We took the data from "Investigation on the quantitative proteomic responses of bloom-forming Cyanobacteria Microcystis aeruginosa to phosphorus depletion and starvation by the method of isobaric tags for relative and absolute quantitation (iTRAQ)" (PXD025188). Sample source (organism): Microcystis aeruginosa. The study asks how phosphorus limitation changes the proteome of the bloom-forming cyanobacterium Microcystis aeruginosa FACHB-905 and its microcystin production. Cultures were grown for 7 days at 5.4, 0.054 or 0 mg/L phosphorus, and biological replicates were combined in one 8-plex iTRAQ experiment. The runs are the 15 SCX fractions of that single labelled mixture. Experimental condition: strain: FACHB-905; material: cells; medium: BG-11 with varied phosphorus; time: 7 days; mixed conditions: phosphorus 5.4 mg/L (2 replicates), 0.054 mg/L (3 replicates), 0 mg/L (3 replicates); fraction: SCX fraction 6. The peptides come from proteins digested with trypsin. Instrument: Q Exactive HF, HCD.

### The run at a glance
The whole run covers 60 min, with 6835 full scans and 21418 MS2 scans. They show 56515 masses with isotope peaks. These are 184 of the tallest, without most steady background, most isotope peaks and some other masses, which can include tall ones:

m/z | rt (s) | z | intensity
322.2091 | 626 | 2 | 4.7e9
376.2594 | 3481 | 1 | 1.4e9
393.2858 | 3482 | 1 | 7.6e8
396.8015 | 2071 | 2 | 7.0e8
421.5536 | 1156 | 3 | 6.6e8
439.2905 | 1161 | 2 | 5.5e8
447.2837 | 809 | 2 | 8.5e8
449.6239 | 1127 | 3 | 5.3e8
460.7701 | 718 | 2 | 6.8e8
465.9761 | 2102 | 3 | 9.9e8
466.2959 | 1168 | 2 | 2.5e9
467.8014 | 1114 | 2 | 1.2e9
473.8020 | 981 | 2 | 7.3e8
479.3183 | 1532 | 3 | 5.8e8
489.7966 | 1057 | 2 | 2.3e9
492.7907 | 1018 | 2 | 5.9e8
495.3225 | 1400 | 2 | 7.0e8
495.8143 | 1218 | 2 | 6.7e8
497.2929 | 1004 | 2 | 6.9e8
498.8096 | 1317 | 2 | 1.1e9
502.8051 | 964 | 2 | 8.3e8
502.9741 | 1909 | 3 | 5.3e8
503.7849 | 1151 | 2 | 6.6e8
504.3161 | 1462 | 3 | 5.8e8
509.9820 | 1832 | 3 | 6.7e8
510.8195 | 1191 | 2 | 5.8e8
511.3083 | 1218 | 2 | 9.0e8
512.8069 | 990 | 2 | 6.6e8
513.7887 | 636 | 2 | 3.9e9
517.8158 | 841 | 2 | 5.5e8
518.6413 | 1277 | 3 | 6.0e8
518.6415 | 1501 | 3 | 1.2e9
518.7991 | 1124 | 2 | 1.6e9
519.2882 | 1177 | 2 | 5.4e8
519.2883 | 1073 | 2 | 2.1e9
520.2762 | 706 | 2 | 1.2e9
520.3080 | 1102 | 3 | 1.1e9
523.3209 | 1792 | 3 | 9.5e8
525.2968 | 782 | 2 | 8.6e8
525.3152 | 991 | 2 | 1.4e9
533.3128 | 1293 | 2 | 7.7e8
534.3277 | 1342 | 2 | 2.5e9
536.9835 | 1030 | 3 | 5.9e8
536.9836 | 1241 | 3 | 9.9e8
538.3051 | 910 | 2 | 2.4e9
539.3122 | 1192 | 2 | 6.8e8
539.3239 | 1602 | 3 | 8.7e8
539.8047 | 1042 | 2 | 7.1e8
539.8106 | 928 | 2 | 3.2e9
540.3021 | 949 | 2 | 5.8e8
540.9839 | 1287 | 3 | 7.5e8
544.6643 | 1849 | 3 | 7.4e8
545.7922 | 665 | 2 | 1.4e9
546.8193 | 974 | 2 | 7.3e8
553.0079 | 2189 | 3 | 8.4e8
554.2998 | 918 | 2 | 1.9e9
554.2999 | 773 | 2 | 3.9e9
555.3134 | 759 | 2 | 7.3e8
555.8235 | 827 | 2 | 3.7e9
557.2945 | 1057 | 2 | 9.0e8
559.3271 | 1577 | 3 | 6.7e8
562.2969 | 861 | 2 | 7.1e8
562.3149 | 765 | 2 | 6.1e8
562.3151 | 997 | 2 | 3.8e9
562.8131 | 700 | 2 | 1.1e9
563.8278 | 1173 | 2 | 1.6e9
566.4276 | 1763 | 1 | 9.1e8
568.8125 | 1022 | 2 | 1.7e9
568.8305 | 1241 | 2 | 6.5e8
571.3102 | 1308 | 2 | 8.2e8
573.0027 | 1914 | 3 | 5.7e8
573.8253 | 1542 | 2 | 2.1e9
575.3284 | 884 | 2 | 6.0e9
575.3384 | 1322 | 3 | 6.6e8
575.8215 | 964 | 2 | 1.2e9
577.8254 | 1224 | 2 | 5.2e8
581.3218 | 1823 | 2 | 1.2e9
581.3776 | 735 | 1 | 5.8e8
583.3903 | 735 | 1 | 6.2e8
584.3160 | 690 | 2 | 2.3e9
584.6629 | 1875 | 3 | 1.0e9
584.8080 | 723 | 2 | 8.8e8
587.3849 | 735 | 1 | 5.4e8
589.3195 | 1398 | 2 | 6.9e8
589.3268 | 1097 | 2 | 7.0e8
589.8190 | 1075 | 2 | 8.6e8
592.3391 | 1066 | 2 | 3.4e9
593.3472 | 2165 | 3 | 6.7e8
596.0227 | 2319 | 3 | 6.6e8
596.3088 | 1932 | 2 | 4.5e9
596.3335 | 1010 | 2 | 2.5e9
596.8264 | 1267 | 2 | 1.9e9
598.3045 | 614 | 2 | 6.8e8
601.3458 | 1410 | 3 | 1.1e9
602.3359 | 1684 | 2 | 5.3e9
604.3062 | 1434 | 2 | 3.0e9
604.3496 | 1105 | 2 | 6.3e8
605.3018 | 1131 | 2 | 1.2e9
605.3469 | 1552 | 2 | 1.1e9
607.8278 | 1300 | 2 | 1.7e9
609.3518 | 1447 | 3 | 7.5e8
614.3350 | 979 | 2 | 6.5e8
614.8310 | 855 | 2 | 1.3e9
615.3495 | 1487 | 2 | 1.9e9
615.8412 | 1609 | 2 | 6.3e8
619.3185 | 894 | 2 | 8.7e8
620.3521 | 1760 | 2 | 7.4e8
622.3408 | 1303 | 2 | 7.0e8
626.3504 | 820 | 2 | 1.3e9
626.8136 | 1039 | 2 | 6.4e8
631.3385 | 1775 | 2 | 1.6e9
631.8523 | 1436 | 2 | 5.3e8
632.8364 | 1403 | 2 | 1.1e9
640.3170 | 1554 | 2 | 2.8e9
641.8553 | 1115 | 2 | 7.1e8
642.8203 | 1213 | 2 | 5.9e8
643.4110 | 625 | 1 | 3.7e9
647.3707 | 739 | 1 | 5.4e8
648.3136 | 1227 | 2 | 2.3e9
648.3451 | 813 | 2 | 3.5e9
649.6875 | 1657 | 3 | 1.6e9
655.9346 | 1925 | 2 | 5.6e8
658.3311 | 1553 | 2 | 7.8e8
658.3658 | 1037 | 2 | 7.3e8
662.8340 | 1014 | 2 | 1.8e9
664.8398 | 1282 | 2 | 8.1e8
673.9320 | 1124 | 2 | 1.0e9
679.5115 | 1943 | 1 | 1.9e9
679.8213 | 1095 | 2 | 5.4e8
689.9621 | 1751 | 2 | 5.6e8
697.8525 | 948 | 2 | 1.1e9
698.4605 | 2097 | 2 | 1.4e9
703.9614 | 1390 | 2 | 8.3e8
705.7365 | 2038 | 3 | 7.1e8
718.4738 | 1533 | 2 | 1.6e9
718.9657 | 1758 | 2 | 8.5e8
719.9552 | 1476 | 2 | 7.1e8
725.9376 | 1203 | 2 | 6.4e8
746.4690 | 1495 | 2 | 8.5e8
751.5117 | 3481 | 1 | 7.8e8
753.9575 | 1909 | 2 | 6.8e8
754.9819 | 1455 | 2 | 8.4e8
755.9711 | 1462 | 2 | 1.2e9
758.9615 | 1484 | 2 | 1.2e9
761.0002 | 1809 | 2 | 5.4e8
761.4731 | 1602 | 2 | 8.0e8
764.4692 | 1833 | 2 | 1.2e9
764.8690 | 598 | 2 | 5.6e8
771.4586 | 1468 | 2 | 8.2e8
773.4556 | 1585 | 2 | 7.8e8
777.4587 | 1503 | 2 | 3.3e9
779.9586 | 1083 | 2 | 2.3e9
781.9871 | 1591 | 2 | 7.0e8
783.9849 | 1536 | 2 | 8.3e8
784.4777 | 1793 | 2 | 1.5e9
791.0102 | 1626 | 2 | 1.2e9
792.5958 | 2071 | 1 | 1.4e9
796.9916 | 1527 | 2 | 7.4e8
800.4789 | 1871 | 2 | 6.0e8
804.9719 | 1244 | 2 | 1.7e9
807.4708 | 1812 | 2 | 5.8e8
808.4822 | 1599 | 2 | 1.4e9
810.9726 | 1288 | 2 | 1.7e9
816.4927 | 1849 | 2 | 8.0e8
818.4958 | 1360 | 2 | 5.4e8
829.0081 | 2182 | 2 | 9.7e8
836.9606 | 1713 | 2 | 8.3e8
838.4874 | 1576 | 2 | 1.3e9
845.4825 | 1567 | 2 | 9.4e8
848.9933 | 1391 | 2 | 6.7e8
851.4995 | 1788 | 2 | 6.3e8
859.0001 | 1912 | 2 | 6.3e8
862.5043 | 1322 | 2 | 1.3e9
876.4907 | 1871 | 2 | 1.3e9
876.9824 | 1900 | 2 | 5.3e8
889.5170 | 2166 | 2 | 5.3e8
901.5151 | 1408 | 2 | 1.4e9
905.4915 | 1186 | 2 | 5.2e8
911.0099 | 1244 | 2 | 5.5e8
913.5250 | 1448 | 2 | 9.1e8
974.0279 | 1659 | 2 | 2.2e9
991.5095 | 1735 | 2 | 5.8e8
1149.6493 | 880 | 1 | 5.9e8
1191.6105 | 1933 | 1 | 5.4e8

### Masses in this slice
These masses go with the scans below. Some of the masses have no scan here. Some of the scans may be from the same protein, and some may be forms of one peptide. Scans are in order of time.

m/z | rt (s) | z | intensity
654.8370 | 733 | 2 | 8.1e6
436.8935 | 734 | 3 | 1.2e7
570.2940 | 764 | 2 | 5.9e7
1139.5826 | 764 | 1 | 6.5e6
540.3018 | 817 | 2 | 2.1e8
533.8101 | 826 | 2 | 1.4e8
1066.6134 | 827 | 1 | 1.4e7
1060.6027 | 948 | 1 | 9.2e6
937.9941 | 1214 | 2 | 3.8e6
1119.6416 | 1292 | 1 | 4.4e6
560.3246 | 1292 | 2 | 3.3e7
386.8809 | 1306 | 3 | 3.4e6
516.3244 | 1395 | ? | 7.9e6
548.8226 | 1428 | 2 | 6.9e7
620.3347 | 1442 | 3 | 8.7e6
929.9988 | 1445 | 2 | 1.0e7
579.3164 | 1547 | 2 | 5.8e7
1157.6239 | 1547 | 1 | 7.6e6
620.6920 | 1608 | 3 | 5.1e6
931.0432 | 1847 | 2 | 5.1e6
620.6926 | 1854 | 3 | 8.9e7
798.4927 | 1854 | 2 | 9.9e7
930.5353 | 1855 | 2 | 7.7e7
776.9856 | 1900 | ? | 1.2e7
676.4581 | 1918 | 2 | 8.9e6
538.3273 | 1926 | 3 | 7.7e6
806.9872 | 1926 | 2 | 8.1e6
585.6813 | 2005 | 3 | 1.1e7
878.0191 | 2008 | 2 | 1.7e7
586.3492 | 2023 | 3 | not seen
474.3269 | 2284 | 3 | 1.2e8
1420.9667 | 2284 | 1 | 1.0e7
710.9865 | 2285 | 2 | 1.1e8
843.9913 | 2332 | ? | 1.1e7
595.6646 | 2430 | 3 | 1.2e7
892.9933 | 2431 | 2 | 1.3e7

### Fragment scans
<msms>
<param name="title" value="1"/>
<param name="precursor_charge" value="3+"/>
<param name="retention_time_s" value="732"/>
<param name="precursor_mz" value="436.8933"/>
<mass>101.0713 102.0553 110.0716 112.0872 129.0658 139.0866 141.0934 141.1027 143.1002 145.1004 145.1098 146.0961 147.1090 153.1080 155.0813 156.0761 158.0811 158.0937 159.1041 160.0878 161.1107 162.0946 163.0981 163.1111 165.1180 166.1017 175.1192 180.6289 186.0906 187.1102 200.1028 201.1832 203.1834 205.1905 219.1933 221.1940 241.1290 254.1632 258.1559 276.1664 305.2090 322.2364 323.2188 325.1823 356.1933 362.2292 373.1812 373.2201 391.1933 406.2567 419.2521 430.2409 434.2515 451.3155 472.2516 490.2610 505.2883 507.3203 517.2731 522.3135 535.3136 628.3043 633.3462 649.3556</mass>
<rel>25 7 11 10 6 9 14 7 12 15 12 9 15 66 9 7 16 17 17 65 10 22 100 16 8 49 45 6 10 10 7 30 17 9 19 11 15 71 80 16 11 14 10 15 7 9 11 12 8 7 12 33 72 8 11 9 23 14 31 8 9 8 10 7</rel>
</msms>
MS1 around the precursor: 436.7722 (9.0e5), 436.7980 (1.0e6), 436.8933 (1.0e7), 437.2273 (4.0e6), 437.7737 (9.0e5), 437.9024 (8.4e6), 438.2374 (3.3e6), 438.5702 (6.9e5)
Marked peaks:
ion	m/z
y1 +R	175.1192
y2 +T	276.1664
y3 +D	391.1933
y4 +V	490.2610
b1 +(+304.21)-E	434.2515
b2 +A	505.2883
b3 +Q	633.3462
y1-NH3	158.0937
y2-H2O	258.1559
y3-H2O	373.1812
y4-H2O	472.2516
a1	406.2567
Q immonium	101.0713
E immonium	102.0553
R-NH3 immonium	112.0872
Potential peptides:
1) (+304.21)-EAQADVDTR, 99%

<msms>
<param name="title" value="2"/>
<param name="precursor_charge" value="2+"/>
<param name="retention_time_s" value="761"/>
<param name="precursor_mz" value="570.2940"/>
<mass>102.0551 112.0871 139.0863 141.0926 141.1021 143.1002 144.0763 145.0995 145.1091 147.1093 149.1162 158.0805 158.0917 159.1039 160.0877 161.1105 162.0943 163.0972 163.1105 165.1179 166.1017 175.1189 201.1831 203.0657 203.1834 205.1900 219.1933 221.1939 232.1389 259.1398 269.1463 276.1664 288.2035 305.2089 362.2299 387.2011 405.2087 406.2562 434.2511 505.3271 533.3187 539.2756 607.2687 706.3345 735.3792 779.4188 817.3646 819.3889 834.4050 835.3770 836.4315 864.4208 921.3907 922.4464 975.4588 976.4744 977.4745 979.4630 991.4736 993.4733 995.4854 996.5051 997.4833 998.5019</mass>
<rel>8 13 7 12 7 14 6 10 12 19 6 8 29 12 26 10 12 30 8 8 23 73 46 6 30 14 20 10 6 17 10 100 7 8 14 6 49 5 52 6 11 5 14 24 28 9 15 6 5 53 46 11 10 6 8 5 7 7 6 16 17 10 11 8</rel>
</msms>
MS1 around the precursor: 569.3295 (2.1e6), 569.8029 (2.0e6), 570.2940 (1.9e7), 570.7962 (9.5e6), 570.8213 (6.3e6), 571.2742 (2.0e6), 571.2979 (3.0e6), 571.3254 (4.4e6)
Marked peaks:
ion	m/z
y1 +R	175.1189
y2 +T	276.1664
y3 +E	405.2087
y5 +SD	607.2687
y6 +V	706.3345
b1 +(+304.21)-E	434.2511
b2 +V	533.3187
b4 +SD	735.3792
b5 +E	864.4208
y1-NH3	158.0917
y2-NH3	259.1398
y3-H2O	387.2011
a1	406.2562
a2	505.3271
a5	836.4315
E immonium	102.0551
R-NH3 immonium	112.0871
whole tag	305.2089
Potential peptides:
1) (+304.21)-EVSDETR, 95%

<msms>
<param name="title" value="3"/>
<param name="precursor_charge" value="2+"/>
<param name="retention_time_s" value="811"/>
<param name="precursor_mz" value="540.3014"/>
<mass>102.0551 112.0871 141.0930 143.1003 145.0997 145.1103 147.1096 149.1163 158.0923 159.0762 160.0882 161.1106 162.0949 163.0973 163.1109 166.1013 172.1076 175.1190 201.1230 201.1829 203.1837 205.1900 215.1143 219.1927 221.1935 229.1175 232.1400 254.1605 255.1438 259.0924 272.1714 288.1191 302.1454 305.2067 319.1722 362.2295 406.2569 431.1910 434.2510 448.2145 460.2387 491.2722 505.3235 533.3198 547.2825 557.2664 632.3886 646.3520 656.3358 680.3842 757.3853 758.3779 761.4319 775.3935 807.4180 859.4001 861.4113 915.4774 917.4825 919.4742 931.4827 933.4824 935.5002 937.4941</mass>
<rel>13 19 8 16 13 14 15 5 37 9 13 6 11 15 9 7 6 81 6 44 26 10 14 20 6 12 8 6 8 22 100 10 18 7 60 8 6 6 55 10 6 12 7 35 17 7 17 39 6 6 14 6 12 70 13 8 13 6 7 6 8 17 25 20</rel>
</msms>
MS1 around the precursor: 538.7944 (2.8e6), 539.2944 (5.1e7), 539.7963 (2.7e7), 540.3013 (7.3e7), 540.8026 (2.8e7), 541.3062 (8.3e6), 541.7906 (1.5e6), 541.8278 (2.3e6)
Marked peaks:
ion	m/z
y1 +R	175.1190
y2 +G	232.1400
y3 +S	319.1722
y4 +E	448.2145
y5 +V	547.2825
y6 +V	646.3520
b1 +(+304.21)-E	434.2510
b2 +V	533.3198
b3 +V	632.3886
b4 +E	761.4319
y1-NH3	158.0923
y2-NH3	215.1143
y3-NH3	302.1454
y4-NH3	431.1910
a1	406.2569
a2	505.3235
E immonium	102.0551
R-NH3 immonium	112.0871
Potential peptides:
1) (+304.21)-EVVESGR, 99%

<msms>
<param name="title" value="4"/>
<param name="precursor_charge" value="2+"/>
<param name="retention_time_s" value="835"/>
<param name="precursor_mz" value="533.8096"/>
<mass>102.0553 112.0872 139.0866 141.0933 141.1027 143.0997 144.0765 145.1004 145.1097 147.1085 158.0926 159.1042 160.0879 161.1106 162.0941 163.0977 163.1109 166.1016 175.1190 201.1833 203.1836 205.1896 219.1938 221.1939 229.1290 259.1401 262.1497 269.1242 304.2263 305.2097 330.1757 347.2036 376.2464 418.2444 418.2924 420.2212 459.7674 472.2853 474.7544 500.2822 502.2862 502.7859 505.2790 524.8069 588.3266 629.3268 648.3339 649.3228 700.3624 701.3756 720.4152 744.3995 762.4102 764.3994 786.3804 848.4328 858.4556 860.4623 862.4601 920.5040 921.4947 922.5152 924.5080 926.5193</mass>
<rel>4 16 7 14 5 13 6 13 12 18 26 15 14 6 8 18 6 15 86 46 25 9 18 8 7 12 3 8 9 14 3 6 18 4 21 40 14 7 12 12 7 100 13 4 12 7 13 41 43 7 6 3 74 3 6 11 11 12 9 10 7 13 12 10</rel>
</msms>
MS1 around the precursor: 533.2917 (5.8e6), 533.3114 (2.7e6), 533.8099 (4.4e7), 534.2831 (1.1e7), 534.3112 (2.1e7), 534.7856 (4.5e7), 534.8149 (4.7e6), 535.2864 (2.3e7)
Marked peaks:
ion	m/z
y1 +R	175.1190
y3 +AT	347.2036
y4 +A	418.2444
y5 +S	505.2790
y7 +GS	649.3228
b1 +(+304.21)-L	418.2924
b5	720.4152
y1-NH3	158.0926
y2-NH3	259.1401
y3-NH3	330.1757
p-H2O^2+	524.8069
R-NH3 immonium	112.0872
Potential peptides:
1) (+304.21)-LGSSAATR, 98%

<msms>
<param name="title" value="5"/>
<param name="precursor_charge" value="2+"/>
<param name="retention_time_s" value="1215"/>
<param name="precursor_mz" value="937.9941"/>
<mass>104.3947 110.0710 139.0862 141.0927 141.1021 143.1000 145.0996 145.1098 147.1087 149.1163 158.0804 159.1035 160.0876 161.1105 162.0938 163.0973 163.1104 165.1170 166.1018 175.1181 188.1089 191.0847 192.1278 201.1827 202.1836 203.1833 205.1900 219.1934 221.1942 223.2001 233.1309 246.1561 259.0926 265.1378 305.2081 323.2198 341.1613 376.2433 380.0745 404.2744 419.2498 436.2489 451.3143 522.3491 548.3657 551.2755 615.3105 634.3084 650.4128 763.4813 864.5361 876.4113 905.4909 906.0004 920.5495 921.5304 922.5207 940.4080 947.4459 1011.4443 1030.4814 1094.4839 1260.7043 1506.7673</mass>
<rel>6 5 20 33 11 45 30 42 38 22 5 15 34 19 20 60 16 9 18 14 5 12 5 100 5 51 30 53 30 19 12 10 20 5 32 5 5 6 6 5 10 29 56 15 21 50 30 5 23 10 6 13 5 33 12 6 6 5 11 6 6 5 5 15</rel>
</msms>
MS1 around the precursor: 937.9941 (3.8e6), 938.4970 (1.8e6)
Marked peaks:
ion	m/z
y1 +K(+304.21)	451.3143
y2 +A	522.3491
y4 +GA	650.4128
y6 +TL	864.5361
b1 +(+304.21)-M	436.2489
b2 +D	551.2755
b7	940.4080
b8 +A	1011.4443
y12-CH4SO	1260.7043
b3-CH4SO	634.3084
b7-CH4SO	876.4113
b8-CH4SO	947.4459
b9-H2O	1094.4839
whole tag	305.2081
Potential peptides:
1) (+304.21)-MDM(+15.99)GGGAATLGAAK(+304.21), 99%

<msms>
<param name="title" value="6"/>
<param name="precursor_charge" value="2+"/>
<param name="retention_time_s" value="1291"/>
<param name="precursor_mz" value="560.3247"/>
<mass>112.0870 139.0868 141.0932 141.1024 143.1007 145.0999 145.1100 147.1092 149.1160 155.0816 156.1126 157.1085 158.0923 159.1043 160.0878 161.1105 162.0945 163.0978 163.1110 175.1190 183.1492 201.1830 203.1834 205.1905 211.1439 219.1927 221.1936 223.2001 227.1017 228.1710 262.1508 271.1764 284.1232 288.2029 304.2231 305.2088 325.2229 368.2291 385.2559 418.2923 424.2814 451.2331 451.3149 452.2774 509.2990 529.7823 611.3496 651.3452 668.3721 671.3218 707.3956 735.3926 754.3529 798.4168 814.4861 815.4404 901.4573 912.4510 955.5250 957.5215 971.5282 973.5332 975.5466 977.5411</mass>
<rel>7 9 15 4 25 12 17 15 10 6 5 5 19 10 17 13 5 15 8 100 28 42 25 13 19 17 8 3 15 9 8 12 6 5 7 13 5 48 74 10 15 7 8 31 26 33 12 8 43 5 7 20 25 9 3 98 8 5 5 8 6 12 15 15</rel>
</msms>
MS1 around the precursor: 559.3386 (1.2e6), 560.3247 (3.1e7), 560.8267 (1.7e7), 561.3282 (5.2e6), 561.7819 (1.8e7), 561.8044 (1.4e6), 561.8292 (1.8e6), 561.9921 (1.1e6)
Marked peaks:
ion	m/z
y1 +R	175.1190
y2 +I	288.2029
y3 +P	385.2559
y5 +PE	611.3496
y6 +G	668.3721
b1 +(+304.21)-F	452.2774
b2 +G	509.2990
b4 +PE	735.3926
y1-H2O	157.1085
y1-NH3	158.0923
y2-NH3	271.1764
y3-NH3	368.2291
y6-NH3	651.3452
a1	424.2814
internal-GPE	284.1232
R-NH3 immonium	112.0870
Potential peptides:
1) (+304.21)-FGPEPIR, 95%

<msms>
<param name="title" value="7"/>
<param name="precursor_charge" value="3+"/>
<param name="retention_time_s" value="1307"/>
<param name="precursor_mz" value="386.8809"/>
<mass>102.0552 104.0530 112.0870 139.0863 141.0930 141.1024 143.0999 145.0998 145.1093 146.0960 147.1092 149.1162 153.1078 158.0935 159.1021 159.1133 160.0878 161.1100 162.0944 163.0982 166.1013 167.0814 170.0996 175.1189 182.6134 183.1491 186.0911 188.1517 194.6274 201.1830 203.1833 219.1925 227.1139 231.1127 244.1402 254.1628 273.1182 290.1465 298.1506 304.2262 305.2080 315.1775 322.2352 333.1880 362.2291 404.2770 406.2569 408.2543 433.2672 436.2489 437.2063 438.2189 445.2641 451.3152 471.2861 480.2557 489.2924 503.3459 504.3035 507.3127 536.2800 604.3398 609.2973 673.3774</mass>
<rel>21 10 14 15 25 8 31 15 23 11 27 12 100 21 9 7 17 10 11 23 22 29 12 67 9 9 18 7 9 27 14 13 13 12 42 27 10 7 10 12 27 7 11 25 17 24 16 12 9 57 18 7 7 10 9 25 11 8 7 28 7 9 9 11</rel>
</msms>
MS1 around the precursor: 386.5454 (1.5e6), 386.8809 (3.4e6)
Marked peaks:
ion	m/z
y1 +R	175.1189
y3 +AS	333.1880
y4 +F	480.2557
y5 +E	609.2973
b1 +(+304.21)-M	436.2489
y1-NH3	158.0935
y2-H2O	244.1402
y3-H2O	315.1775
a1	408.2543
E immonium	102.0552
M immonium	104.0530
R-NH3 immonium	112.0870
Potential peptides:
1) (+304.21)-MIEFASR via the M+1 peak, 98%

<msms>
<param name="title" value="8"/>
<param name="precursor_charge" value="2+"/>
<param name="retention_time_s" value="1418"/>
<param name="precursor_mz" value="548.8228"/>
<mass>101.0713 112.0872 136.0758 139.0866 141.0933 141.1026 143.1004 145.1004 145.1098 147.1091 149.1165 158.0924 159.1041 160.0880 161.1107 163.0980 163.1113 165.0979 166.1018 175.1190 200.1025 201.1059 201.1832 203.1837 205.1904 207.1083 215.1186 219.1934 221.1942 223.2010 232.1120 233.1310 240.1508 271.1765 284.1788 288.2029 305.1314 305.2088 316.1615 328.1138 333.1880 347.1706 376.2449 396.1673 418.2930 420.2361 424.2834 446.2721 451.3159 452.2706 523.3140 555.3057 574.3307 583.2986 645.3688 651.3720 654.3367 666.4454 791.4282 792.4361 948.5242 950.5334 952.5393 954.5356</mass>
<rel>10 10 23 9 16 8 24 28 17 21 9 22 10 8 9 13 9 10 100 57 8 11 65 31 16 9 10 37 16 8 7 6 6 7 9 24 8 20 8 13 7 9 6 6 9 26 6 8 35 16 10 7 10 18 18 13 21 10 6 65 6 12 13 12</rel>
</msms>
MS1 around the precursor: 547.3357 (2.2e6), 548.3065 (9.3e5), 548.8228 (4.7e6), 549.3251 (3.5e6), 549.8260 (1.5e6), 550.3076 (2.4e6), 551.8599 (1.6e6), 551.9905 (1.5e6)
Marked peaks:
ion	m/z
y1 +R	175.1190
y3 +TG	333.1880
y4 +L	446.2721
y5 +Q	574.3307
y6 +A	645.3688
b2 +(+304.21)-FA	523.3140
b3 +Q	651.3720
y1-NH3	158.0924
y3-NH3	316.1615
a1	424.2834
Q immonium	101.0713
R-NH3 immonium	112.0872
Potential peptides:
1) (+304.21)-FAQLTGR, 70%

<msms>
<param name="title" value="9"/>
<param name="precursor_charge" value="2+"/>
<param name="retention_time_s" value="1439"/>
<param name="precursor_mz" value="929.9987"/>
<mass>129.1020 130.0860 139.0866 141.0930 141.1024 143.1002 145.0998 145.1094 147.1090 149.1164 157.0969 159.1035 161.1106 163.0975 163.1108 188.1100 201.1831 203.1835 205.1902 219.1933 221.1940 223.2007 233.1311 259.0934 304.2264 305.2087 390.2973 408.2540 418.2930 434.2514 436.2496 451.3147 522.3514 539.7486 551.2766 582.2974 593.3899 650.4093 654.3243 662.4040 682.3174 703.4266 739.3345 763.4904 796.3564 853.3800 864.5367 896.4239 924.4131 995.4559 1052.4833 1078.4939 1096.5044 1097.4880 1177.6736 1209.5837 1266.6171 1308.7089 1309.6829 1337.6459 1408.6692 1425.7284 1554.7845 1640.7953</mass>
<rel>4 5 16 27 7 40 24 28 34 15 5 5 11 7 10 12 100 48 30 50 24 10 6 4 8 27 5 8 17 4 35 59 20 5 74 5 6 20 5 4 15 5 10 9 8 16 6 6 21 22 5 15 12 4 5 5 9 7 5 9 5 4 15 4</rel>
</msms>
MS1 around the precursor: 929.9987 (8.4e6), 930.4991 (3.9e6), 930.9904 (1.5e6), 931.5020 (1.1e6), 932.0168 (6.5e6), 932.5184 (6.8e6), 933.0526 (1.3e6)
Relative to scan 5, the neutral mass is about 15.99 Da lighter. The peaks in common include scan 5's b1, b2, y1, y2, y4 and y6. Moved by the same mass: that scan's b7 to 924.4131, b8 to 995.4559.
Marked peaks:
ion	m/z
y1 +K(+304.21)	451.3147
y2 +A	522.3514
y3 +A	593.3899
y4 +G	650.4093
y5 +L	763.4904
y6 +T	864.5367
y11	1177.6736
y12 +M	1308.7089
b1 +(+304.21)-M	436.2496
b2 +D	551.2766
b3 +M	682.3174
b4 +G	739.3345
b5 +G	796.3564
b6 +G	853.3800
b7 +A	924.4131
b8 +A	995.4559
b9 +T	1096.5044
b10 +L	1209.5837
b11 +G	1266.6171
b12 +A	1337.6459
b13 +A	1408.6692
b9-H2O	1078.4939
a1	408.2540
a3	654.3243
a7	896.4239
whole tag	305.2087
Potential peptides:
1) (+304.21)-MDMGGGAATLGAAK(+304.21), 99%

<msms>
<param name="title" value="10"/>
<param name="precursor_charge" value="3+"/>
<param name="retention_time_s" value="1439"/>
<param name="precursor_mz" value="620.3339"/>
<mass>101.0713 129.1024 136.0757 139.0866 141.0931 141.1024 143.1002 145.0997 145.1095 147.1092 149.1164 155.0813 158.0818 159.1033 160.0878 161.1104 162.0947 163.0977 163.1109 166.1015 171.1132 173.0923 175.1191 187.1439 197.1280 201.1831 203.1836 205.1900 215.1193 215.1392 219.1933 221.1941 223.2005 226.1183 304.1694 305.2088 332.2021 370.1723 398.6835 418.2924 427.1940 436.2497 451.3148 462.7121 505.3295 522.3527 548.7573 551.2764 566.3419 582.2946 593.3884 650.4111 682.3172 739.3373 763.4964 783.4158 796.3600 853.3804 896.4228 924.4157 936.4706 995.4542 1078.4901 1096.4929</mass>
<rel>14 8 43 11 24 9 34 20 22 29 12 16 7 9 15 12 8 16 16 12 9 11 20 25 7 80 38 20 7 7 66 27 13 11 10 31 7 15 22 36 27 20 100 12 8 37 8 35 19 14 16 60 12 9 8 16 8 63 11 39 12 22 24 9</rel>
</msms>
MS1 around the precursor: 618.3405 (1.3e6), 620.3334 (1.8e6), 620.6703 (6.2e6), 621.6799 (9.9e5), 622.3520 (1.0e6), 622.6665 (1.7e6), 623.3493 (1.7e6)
The same neutral mass as scan 9, at another charge and at about the same time. Shared peaks include that scan's b7, b8, b9, y1, y2, y3, y4 and y5.
Marked peaks:
ion	m/z
y1 +K(+304.21)	451.3148
y2 +A	522.3527
y3 +A	593.3884
y4 +G	650.4111
y5 +L	763.4964
b1 +(+304.21)-M	436.2497
b2 +D	551.2764
b3 +M	682.3172
b4 +G	739.3373
b5 +G	796.3600
b6 +G	853.3804
b7 +A	924.4157
b8 +A	995.4542
b9 +T	1096.4929
y2-NH3	505.3295
b9-H2O	1078.4901
a7	896.4228
whole tag	305.2088
Potential peptides:
1) (+304.21)-MDMGGGAATLGAAK(+304.21), 99%

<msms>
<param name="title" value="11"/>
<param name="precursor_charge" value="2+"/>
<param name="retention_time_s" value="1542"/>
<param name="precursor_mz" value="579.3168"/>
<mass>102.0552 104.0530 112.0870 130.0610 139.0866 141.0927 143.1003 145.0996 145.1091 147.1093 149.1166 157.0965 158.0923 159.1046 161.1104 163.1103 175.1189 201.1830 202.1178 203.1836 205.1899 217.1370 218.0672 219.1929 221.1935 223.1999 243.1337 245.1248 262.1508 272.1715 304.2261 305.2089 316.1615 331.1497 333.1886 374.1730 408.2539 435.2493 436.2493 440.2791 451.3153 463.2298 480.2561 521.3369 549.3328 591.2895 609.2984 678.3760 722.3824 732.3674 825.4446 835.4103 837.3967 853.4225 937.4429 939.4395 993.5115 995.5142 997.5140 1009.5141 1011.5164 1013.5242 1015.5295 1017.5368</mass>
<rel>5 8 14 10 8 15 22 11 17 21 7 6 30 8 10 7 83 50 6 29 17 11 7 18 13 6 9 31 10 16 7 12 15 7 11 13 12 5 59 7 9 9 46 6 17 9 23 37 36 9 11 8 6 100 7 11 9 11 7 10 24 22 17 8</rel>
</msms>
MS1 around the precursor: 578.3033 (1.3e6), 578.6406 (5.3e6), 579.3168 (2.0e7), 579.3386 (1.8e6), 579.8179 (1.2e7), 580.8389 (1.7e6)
Marked peaks:
ion	m/z
y1 +R	175.1189
y2 +S	262.1508
y3 +A	333.1886
y4 +F	480.2561
y5 +E	609.2984
y6 +I	722.3824
b1 +(+304.21)-M	436.2493
b2 +I	549.3328
b3 +E	678.3760
b4 +F	825.4446
y1-NH3	158.0923
y2-NH3	245.1248
y3-NH3	316.1615
y4-NH3	463.2298
y5-H2O	591.2895
a1	408.2539
a2	521.3369
internal-IE	243.1337
E immonium	102.0552
M immonium	104.0530
R-NH3 immonium	112.0870
Potential peptides:
1) (+304.21)-MIEFASR, 99%

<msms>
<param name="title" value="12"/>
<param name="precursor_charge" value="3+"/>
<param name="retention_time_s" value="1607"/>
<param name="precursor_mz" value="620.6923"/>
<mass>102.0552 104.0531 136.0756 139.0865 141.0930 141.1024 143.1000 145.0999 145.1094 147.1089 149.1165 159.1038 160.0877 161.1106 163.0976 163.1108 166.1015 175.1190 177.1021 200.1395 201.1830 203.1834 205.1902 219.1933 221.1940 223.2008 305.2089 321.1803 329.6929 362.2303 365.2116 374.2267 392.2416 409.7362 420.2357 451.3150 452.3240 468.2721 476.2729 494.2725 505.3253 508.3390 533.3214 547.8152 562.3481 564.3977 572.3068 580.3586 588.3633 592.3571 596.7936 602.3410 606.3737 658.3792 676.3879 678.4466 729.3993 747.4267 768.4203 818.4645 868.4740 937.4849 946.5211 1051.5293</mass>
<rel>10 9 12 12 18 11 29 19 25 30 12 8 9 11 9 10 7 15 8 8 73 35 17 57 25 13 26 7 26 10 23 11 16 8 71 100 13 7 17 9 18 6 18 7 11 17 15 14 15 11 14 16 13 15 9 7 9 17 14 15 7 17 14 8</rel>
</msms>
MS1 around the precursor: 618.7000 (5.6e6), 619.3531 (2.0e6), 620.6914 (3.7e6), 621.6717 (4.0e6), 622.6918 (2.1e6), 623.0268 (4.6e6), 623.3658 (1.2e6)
Marked peaks:
ion	m/z
y1 +K(+304.21)	451.3150
y2 +I	564.3977
y3 +N	678.4466
b1 +(+304.21)-S	392.2416
b2 +L	505.3253
b3 +T	606.3737
b5 +FD	868.4740
b3-H2O	588.3633
b6-H2O	937.4849
b8-H2O	1051.5293
whole tag	305.2089
Potential peptides:
1) (+304.21)-SLTFDSGGLNIK(+304.21), 99%

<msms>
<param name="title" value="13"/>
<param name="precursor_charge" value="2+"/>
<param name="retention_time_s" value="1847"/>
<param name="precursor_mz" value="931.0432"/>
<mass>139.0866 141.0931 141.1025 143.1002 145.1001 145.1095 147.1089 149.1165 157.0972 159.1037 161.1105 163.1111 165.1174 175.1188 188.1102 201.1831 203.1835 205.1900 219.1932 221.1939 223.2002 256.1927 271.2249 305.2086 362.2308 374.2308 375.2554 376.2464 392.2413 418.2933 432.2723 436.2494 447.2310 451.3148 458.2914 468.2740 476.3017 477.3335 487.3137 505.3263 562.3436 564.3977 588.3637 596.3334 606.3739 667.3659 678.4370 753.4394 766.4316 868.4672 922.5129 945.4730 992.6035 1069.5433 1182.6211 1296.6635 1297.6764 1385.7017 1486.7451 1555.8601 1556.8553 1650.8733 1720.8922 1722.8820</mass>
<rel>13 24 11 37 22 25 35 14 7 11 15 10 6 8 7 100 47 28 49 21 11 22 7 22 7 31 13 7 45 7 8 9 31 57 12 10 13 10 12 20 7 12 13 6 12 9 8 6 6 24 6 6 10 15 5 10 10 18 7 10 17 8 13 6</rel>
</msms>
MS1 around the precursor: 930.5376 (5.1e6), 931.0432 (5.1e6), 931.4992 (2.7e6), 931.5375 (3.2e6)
Marked peaks:
ion	m/z
y1 +K(+304.21)	451.3148
y2 +I	564.3977
y3 +N	678.4370
y7	992.6035
b1 +(+304.21)-S	392.2413
b2 +L	505.3263
b3 +T	606.3739
b4 +F	753.4394
b5 +D	868.4672
b8 +SGG	1069.5433
b9 +L	1182.6211
b10 +N	1296.6635
b2-H2O	487.3137
b3-H2O	588.3637
a2	477.3335
whole tag	305.2086
b10 13C	1297.6764
Potential peptides:
1) (+304.21)-SLTFDSGGLNIK(+304.21) via the M+1 peak, 99%

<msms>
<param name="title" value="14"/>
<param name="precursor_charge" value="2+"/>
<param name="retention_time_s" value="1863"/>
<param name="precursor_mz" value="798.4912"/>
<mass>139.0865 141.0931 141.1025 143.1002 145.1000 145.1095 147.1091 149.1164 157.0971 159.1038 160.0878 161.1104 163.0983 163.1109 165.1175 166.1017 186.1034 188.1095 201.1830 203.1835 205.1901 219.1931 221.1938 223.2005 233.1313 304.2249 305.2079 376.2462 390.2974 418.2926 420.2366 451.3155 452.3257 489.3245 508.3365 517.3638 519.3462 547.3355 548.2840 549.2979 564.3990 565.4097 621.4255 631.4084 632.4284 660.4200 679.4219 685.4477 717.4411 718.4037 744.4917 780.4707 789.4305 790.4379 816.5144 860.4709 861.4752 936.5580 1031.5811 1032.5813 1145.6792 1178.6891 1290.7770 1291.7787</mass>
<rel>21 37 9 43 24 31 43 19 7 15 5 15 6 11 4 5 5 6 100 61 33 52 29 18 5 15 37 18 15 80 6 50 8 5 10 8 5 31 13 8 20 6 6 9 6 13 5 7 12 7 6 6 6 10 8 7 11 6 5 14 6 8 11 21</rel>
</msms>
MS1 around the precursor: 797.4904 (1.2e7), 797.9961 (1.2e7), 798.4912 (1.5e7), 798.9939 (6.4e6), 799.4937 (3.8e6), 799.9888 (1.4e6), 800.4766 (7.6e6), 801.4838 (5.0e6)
Marked peaks:
ion	m/z
y1 +K(+304.21)	451.3155
y2 +L	564.3990
y3 +D	679.4219
y4 +T	780.4707
y6 +GV	936.5580
y8 +EI	1178.6891
b1 +(+304.21)-L	418.2926
b2 +E	547.3355
b3 +I	660.4200
b4 +G	717.4411
b5 +V	816.5144
b7 +TD	1032.5813
b8 +L	1145.6792
a1	390.2974
a2	519.3462
a3	632.4284
Potential peptides:
1) (+304.21)-LEIGVTDLK(+304.21), 99%

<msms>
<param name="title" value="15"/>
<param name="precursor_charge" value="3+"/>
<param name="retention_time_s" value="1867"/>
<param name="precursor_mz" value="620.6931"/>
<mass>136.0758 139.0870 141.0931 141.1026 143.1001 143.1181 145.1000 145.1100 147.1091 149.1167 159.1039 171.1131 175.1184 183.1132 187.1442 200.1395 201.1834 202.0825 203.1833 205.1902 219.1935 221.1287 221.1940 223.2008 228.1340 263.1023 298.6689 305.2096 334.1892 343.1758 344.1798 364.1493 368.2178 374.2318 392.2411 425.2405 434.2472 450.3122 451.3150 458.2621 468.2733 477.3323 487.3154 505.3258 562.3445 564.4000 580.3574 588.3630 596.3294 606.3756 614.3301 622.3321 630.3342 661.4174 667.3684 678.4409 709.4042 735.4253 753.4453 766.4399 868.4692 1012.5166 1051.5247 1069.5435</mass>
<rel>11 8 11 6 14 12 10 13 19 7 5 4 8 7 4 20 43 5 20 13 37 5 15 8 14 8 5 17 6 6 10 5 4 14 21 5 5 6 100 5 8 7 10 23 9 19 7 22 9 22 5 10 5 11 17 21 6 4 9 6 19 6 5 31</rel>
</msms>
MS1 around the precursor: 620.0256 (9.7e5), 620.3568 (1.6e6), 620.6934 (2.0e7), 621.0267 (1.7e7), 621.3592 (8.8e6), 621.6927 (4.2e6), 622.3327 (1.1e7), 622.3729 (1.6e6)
The same precursor as scan 12, but 4 min later. Recurring here: scan 12's b1, b2, b3, b5, y1, y2 and y3.
Marked peaks:
ion	m/z
y1 +K(+304.21)	451.3150
y2 +I	564.4000
y3 +N	678.4409
b1 +(+304.21)-S	392.2411
b2 +L	505.3258
b3 +T	606.3756
b4 +F	753.4453
b5 +D	868.4692
b7 +SG	1012.5166
b8 +G	1069.5435
y3-NH3	661.4174
b2-H2O	487.3154
b3-H2O	588.3630
b4-H2O	735.4253
b8-H2O	1051.5247
a2	477.3323
internal-SGG	202.0825
internal-GGL	228.1340
internal-TFD	364.1493
whole tag	305.2096
Potential peptides:
1) (+304.21)-SLTFDSGGLNIK(+304.21), 99%

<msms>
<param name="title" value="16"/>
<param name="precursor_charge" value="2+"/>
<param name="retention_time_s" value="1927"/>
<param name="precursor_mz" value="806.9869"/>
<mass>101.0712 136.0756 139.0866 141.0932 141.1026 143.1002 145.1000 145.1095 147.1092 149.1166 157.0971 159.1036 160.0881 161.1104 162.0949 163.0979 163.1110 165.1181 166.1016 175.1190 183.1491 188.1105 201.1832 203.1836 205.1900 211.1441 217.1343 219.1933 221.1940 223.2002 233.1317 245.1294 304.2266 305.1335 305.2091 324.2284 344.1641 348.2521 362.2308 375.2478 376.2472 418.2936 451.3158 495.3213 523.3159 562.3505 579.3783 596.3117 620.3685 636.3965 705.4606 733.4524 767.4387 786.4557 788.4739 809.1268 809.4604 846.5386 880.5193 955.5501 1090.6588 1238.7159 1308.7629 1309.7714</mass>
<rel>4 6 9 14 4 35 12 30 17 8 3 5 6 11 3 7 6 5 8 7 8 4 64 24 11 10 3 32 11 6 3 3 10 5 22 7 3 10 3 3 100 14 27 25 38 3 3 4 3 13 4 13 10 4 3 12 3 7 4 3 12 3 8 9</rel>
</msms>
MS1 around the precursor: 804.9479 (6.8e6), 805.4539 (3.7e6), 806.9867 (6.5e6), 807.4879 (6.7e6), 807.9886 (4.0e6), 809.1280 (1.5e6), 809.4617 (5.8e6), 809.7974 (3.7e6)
Marked peaks:
ion	m/z
y1 +K(+304.21)	451.3158
y2 +Q	579.3783
y3 +G	636.3965
y4 +M	767.4387
y5 +I	880.5193
y7 +PL	1090.6588
b1 +(+304.21)-A	376.2472
b2 +F	523.3159
b3 +P	620.3685
b4 +L	733.4524
b5 +I	846.5386
y2-NH3	562.3505
a1	348.2521
a2	495.3213
a4	705.4606
internal-PLI	324.2284
Q immonium	101.0712
whole tag	305.2091
Potential peptides:
1) (+304.21)-AFPLIMGQK(+304.21), 99%

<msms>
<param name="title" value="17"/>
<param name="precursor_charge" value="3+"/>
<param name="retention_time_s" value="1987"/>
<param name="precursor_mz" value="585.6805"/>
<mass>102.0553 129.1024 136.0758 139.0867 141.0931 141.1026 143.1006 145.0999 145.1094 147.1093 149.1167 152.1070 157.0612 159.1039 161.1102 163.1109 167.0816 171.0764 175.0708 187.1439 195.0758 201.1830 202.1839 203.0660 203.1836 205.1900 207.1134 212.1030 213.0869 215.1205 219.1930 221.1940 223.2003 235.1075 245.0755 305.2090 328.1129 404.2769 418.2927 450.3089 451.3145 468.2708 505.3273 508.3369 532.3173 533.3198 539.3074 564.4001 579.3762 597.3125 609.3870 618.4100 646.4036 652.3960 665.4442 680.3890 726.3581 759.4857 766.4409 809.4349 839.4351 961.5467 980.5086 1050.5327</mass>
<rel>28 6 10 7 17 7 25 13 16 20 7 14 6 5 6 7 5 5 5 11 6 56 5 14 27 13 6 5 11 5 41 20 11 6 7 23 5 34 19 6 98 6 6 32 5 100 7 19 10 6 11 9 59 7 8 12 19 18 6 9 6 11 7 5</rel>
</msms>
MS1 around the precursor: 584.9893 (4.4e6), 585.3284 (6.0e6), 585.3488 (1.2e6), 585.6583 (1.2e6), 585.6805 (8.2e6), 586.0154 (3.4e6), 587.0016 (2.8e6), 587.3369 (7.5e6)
Marked peaks:
ion	m/z
y1 +K(+304.21)	451.3145
y2 +L	564.4001
y3 +T	665.4442
b1 +(+304.21)-V	404.2769
b2 +E	533.3198
b3 +L	646.4036
b4 +I	759.4857
b6 +SD	961.5467
a2	505.3273
a3	618.4100
E immonium	102.0553
whole tag	305.2090
Potential peptides:
1) (+304.21)-VELISDETLK(+304.21), 99%

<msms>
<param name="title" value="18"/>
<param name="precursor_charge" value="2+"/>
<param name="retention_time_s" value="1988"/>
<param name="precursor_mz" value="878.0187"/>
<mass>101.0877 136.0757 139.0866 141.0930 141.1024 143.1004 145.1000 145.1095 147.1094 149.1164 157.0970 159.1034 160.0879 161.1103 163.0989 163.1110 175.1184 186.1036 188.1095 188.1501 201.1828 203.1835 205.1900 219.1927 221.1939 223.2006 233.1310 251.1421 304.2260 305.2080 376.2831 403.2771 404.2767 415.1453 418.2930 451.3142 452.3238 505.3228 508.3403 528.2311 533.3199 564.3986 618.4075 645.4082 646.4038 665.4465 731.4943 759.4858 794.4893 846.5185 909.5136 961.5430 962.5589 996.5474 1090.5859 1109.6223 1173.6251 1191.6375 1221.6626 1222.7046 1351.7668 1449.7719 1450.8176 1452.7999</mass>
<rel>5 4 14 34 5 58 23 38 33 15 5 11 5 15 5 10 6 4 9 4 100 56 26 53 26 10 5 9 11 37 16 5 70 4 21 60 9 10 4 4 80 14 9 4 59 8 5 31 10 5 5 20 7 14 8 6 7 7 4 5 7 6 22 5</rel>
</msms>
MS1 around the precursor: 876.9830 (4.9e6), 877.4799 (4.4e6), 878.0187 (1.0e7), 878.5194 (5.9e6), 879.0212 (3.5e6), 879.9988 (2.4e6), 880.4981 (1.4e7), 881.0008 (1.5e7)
The same neutral mass as scan 17, at another charge and at about the same time. The peaks in common include scan 17's b1, b2, b3, b4, b6, y1, y2 and y3.
Marked peaks:
ion	m/z
y1 +K(+304.21)	451.3142
y2 +L	564.3986
y3 +T	665.4465
y4 +E	794.4893
y5 +D	909.5136
y6 +S	996.5474
y7 +I	1109.6223
y8 +L	1222.7046
y9 +E	1351.7668
b1 +(+304.21)-V	404.2767
b2 +E	533.3199
b3 +L	646.4038
b4 +I	759.4858
b5 +S	846.5185
b6 +D	961.5430
b7 +E	1090.5859
b8 +T	1191.6375
b8-H2O	1173.6251
a1	376.2831
a2	505.3228
a3	618.4075
a4	731.4943
whole tag	305.2080
Potential peptides:
1) (+304.21)-VELISDETLK(+304.21), 99%

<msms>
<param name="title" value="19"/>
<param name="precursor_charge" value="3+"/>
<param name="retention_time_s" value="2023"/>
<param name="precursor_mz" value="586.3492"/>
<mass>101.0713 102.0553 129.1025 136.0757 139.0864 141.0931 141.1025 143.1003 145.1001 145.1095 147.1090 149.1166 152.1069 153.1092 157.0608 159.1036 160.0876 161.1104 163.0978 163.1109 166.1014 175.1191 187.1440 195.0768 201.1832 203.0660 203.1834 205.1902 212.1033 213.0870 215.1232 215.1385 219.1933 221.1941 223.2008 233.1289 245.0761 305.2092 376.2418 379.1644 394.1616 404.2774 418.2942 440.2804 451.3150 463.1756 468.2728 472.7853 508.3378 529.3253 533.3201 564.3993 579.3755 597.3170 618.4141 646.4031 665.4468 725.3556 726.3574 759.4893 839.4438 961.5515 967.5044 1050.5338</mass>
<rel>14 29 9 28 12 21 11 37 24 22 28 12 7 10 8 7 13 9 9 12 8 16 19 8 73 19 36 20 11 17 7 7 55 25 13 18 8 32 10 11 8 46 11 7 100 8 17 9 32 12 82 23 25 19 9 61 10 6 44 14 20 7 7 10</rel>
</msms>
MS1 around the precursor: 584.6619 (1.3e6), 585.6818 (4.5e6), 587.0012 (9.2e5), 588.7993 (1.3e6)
Marked peaks:
ion	m/z
y1 +K(+304.21)	451.3150
y2 +L	564.3993
y3 +T	665.4468
b1 +(+304.21)-V	404.2774
b2 +E	533.3201
b3 +L	646.4031
b4 +I	759.4893
b6 +SD	961.5515
a3	618.4141
E immonium	102.0553
whole tag	305.2092
Potential peptides:
1) (+304.21)-VELISDETLK(+304.21) via the M+2 peak, 99%

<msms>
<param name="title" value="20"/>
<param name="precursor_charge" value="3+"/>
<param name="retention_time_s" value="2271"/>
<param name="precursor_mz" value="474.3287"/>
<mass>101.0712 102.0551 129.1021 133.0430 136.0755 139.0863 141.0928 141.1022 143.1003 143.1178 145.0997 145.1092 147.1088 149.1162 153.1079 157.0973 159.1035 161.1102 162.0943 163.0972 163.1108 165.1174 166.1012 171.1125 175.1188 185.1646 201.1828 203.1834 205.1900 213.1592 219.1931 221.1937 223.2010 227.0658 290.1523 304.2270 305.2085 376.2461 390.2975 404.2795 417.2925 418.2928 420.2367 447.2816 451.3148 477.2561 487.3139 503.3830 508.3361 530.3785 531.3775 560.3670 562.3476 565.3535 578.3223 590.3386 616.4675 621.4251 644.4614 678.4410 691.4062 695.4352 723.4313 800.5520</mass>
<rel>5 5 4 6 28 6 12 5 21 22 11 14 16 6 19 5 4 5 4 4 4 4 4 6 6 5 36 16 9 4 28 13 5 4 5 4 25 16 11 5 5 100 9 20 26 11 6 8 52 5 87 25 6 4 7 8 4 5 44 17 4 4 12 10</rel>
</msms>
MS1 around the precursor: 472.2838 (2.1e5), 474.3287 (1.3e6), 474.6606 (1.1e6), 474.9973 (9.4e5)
Marked peaks:
ion	m/z
y1 +K(+304.21)	451.3148
y2 +G	508.3361
y3 +L	621.4251
y4 +G	678.4410
b1 +(+304.21)-L	418.2928
b2 +I	531.3775
b3 +L	644.4614
b5 +VG	800.5520
a1	390.2975
a2	503.3830
a3	616.4675
internal-VG-CO	129.1021
internal-GL-CO	143.1178
internal-VG	157.0973
internal-GL	171.1125
internal-LV-CO	185.1646
internal-LV	213.1592
whole tag	305.2085
Potential peptides:
1) (+304.21)-LILVGLGK(+304.21), 99%

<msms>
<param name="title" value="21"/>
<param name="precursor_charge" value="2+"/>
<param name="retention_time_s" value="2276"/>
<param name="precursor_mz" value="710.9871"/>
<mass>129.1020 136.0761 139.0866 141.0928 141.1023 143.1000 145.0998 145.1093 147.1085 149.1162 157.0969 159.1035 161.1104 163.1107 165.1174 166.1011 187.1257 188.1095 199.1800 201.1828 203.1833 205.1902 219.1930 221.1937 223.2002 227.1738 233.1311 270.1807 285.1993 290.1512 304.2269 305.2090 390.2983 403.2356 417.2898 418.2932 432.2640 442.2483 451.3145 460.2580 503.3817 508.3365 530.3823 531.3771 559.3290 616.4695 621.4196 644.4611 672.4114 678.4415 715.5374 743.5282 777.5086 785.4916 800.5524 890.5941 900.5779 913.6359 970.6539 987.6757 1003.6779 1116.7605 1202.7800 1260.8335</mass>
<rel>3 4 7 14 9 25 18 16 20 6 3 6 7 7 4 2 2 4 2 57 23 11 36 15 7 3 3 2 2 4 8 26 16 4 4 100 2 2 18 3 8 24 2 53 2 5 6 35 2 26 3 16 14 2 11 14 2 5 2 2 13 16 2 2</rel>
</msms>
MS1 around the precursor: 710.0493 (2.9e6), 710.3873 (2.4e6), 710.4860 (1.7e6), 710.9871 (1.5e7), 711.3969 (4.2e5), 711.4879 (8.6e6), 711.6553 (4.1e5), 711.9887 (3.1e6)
Same neutral mass as scan 20, at another charge and at about the same time. Recurring here: scan 20's b1, b2, b3, b5, y1, y2, y3 and y4.
Marked peaks:
ion	m/z
y1 +K(+304.21)	451.3145
y2 +G	508.3365
y3 +L	621.4196
y4 +G	678.4415
y5 +V	777.5086
y6 +L	890.5941
y7 +I	1003.6779
b1 +(+304.21)-L	418.2932
b2 +I	531.3771
b3 +L	644.4611
b4 +V	743.5282
b5 +G	800.5524
b6 +L	913.6359
b7 +G	970.6539
a1	390.2983
a2	503.3817
a3	616.4695
a4	715.5374
internal-VG-CO	129.1020
internal-VG	157.0969
internal-IL-CO	199.1800
internal-IL	227.1738
internal-LVG	270.1807
whole tag	305.2090
Potential peptides:
1) (+304.21)-LILVGLGK(+304.21), 99%

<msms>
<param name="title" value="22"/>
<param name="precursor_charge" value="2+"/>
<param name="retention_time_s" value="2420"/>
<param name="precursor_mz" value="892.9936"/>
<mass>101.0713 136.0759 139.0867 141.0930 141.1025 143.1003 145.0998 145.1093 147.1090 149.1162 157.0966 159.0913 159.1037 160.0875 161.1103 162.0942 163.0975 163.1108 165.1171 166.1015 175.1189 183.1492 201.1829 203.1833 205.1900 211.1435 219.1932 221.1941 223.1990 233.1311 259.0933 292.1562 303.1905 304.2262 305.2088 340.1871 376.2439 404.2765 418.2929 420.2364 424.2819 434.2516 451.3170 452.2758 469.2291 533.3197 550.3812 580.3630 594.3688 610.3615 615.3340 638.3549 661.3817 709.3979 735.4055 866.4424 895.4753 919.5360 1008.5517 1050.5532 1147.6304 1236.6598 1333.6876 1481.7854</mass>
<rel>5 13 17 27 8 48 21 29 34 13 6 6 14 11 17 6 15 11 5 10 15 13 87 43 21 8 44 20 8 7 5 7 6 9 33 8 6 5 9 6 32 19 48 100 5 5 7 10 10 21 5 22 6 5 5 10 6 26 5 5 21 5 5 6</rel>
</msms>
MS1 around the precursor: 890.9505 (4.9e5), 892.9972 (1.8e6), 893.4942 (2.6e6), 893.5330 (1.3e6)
Marked peaks:
ion	m/z
y1 +K(+304.21)	451.3170
y2 +E	580.3630
y3 +E	709.3979
y5 +PL	919.5360
y6 +M	1050.5532
y7 +P	1147.6304
y8 +W	1333.6876
b1 +(+304.21)-F	452.2758
b2 +W	638.3549
b3 +P	735.4055
b4 +M	866.4424
a1	424.2819
a2	610.3615
internal-PLEE	469.2291
W immonium	159.0913
whole tag	305.2088
Potential peptides:
1) (+304.21)-FWPMPLEEK(+304.21), 99%

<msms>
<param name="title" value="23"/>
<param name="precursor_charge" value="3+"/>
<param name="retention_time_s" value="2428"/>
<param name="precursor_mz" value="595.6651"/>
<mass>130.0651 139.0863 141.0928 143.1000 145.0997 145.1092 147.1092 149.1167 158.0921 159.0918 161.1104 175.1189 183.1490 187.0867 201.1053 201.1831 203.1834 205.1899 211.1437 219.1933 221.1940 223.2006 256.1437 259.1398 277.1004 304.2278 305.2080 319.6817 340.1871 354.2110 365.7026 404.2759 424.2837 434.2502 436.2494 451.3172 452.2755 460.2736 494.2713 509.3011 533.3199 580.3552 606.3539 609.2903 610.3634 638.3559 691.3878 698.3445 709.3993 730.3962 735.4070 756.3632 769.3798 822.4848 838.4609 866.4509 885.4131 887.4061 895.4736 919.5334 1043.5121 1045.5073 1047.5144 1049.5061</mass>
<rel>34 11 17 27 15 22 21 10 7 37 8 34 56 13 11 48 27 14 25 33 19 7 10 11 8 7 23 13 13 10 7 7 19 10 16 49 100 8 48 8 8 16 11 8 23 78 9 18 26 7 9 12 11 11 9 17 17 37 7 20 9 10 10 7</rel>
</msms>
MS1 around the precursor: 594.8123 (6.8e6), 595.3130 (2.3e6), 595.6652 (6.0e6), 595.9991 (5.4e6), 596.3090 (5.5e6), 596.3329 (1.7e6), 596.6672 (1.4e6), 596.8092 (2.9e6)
Same neutral mass as scan 22, in a different charge state and at about the same time. The peaks in common include that scan's b1, b2, b3, b4, y1, y2, y3 and y5.
Marked peaks:
ion	m/z
y1 +K(+304.21)	451.3172
y2 +E	580.3552
y3 +E	709.3993
y4 +L	822.4848
y5 +P	919.5334
y5^2+	460.2736
b1 +(+304.21)-F	452.2755
b2 +W	638.3559
b3 +P	735.4070
b4 +M	866.4509
y3-H2O	691.3878
a1	424.2837
a2	610.3634
internal-PLE	340.1871
W immonium	159.0918
whole tag	305.2080
Potential peptides:
1) (+304.21)-FWPMPLEEK(+304.21), 99%

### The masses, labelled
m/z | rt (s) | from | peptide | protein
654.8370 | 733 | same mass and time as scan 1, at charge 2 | (+304.21)-EAQADVDTR | Pyruvate-flavodoxin oxidoreductase (B0JPR2)
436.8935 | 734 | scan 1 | (+304.21)-EAQADVDTR | Pyruvate-flavodoxin oxidoreductase (B0JPR2)
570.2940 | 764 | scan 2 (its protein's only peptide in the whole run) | (+304.21)-EVSDETR | Flagellar assembly protein H (B0JI82) (rests on one peptide)
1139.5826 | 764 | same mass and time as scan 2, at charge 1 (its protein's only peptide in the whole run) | (+304.21)-EVSDETR | Flagellar assembly protein H (B0JI82) (rests on one peptide)
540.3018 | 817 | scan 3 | (+304.21)-EVVESGR | Pyruvate-flavodoxin oxidoreductase (B0JPR2)
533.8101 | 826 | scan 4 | (+304.21)-LGSSAATR | pepA
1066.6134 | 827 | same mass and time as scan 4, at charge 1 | (+304.21)-LGSSAATR | pepA
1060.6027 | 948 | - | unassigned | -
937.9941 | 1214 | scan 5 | (+304.21)-MDM(+15.99)GGGAATLGAAK(+304.21) | pepA
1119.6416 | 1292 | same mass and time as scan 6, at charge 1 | (+304.21)-FGPEPIR | Pyruvate-flavodoxin oxidoreductase (B0JPR2)
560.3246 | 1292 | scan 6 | (+304.21)-FGPEPIR | Pyruvate-flavodoxin oxidoreductase (B0JPR2)
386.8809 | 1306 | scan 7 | (+304.21)-MIEFASR via the M+1 peak | alcohol dehydrogenase (NADP(+)) (B0JW26)
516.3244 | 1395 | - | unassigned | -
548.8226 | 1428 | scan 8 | (+304.21)-FAQLTGR (uncertain) | Pyruvate-flavodoxin oxidoreductase (B0JPR2), if the peptide is right
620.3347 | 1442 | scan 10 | (+304.21)-MDMGGGAATLGAAK(+304.21) | pepA
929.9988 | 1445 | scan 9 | (+304.21)-MDMGGGAATLGAAK(+304.21) | pepA
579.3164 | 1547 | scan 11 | (+304.21)-MIEFASR | alcohol dehydrogenase (NADP(+)) (B0JW26)
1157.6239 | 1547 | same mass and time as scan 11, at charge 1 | (+304.21)-MIEFASR | alcohol dehydrogenase (NADP(+)) (B0JW26)
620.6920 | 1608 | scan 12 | (+304.21)-SLTFDSGGLNIK(+304.21) | pepA
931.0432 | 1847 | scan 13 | (+304.21)-SLTFDSGGLNIK(+304.21) via the M+1 peak | pepA
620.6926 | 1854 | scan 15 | (+304.21)-SLTFDSGGLNIK(+304.21) | pepA
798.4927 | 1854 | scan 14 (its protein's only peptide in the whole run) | (+304.21)-LEIGVTDLK(+304.21) | Uncharacterized protein (B0JVV2) (rests on one peptide)
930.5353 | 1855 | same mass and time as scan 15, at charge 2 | (+304.21)-SLTFDSGGLNIK(+304.21) | pepA
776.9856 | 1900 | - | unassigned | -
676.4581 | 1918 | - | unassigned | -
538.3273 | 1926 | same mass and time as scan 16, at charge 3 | (+304.21)-AFPLIMGQK(+304.21) | alcohol dehydrogenase (NADP(+)) (B0JW26)
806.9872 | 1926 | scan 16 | (+304.21)-AFPLIMGQK(+304.21) | alcohol dehydrogenase (NADP(+)) (B0JW26)
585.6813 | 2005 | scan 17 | (+304.21)-VELISDETLK(+304.21) | Pyruvate-flavodoxin oxidoreductase (B0JPR2)
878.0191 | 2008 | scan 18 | (+304.21)-VELISDETLK(+304.21) | Pyruvate-flavodoxin oxidoreductase (B0JPR2)
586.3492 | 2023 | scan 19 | (+304.21)-VELISDETLK(+304.21) via the M+2 peak | Pyruvate-flavodoxin oxidoreductase (B0JPR2)
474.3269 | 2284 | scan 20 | (+304.21)-LILVGLGK(+304.21) | pepA
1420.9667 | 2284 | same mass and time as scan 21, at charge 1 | (+304.21)-LILVGLGK(+304.21) | pepA
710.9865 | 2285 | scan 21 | (+304.21)-LILVGLGK(+304.21) | pepA
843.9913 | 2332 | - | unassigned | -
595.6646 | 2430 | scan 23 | (+304.21)-FWPMPLEEK(+304.21) | pepA
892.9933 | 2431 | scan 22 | (+304.21)-FWPMPLEEK(+304.21) | pepA

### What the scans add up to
- Scans 1, 3, 6, 17, 18 and 19: 4 peptides of Pyruvate-flavodoxin oxidoreductase (MAE_38140, B0JPR2). These scans cover residues 184-193, 472-478, 1098-1104 and 1160-1168 of its 1184 residues. Scan 8 may belong here too.
- Scans 4, 5, 9, 10, 12, 13, 15, 20, 21, 22 and 23: 5 peptides of Probable cytosol aminopeptidase (pepA, B0JL23). These scans cover residues 57-64, 73-80, 259-270, 281-294 and 406-414 of its 490 residues.
- Scans 7, 11 and 16: 2 peptides of alcohol dehydrogenase (NADP(+)) (MAE_49470, B0JW26). These scans cover residues 268-276 and 292-298 of its 334 residues.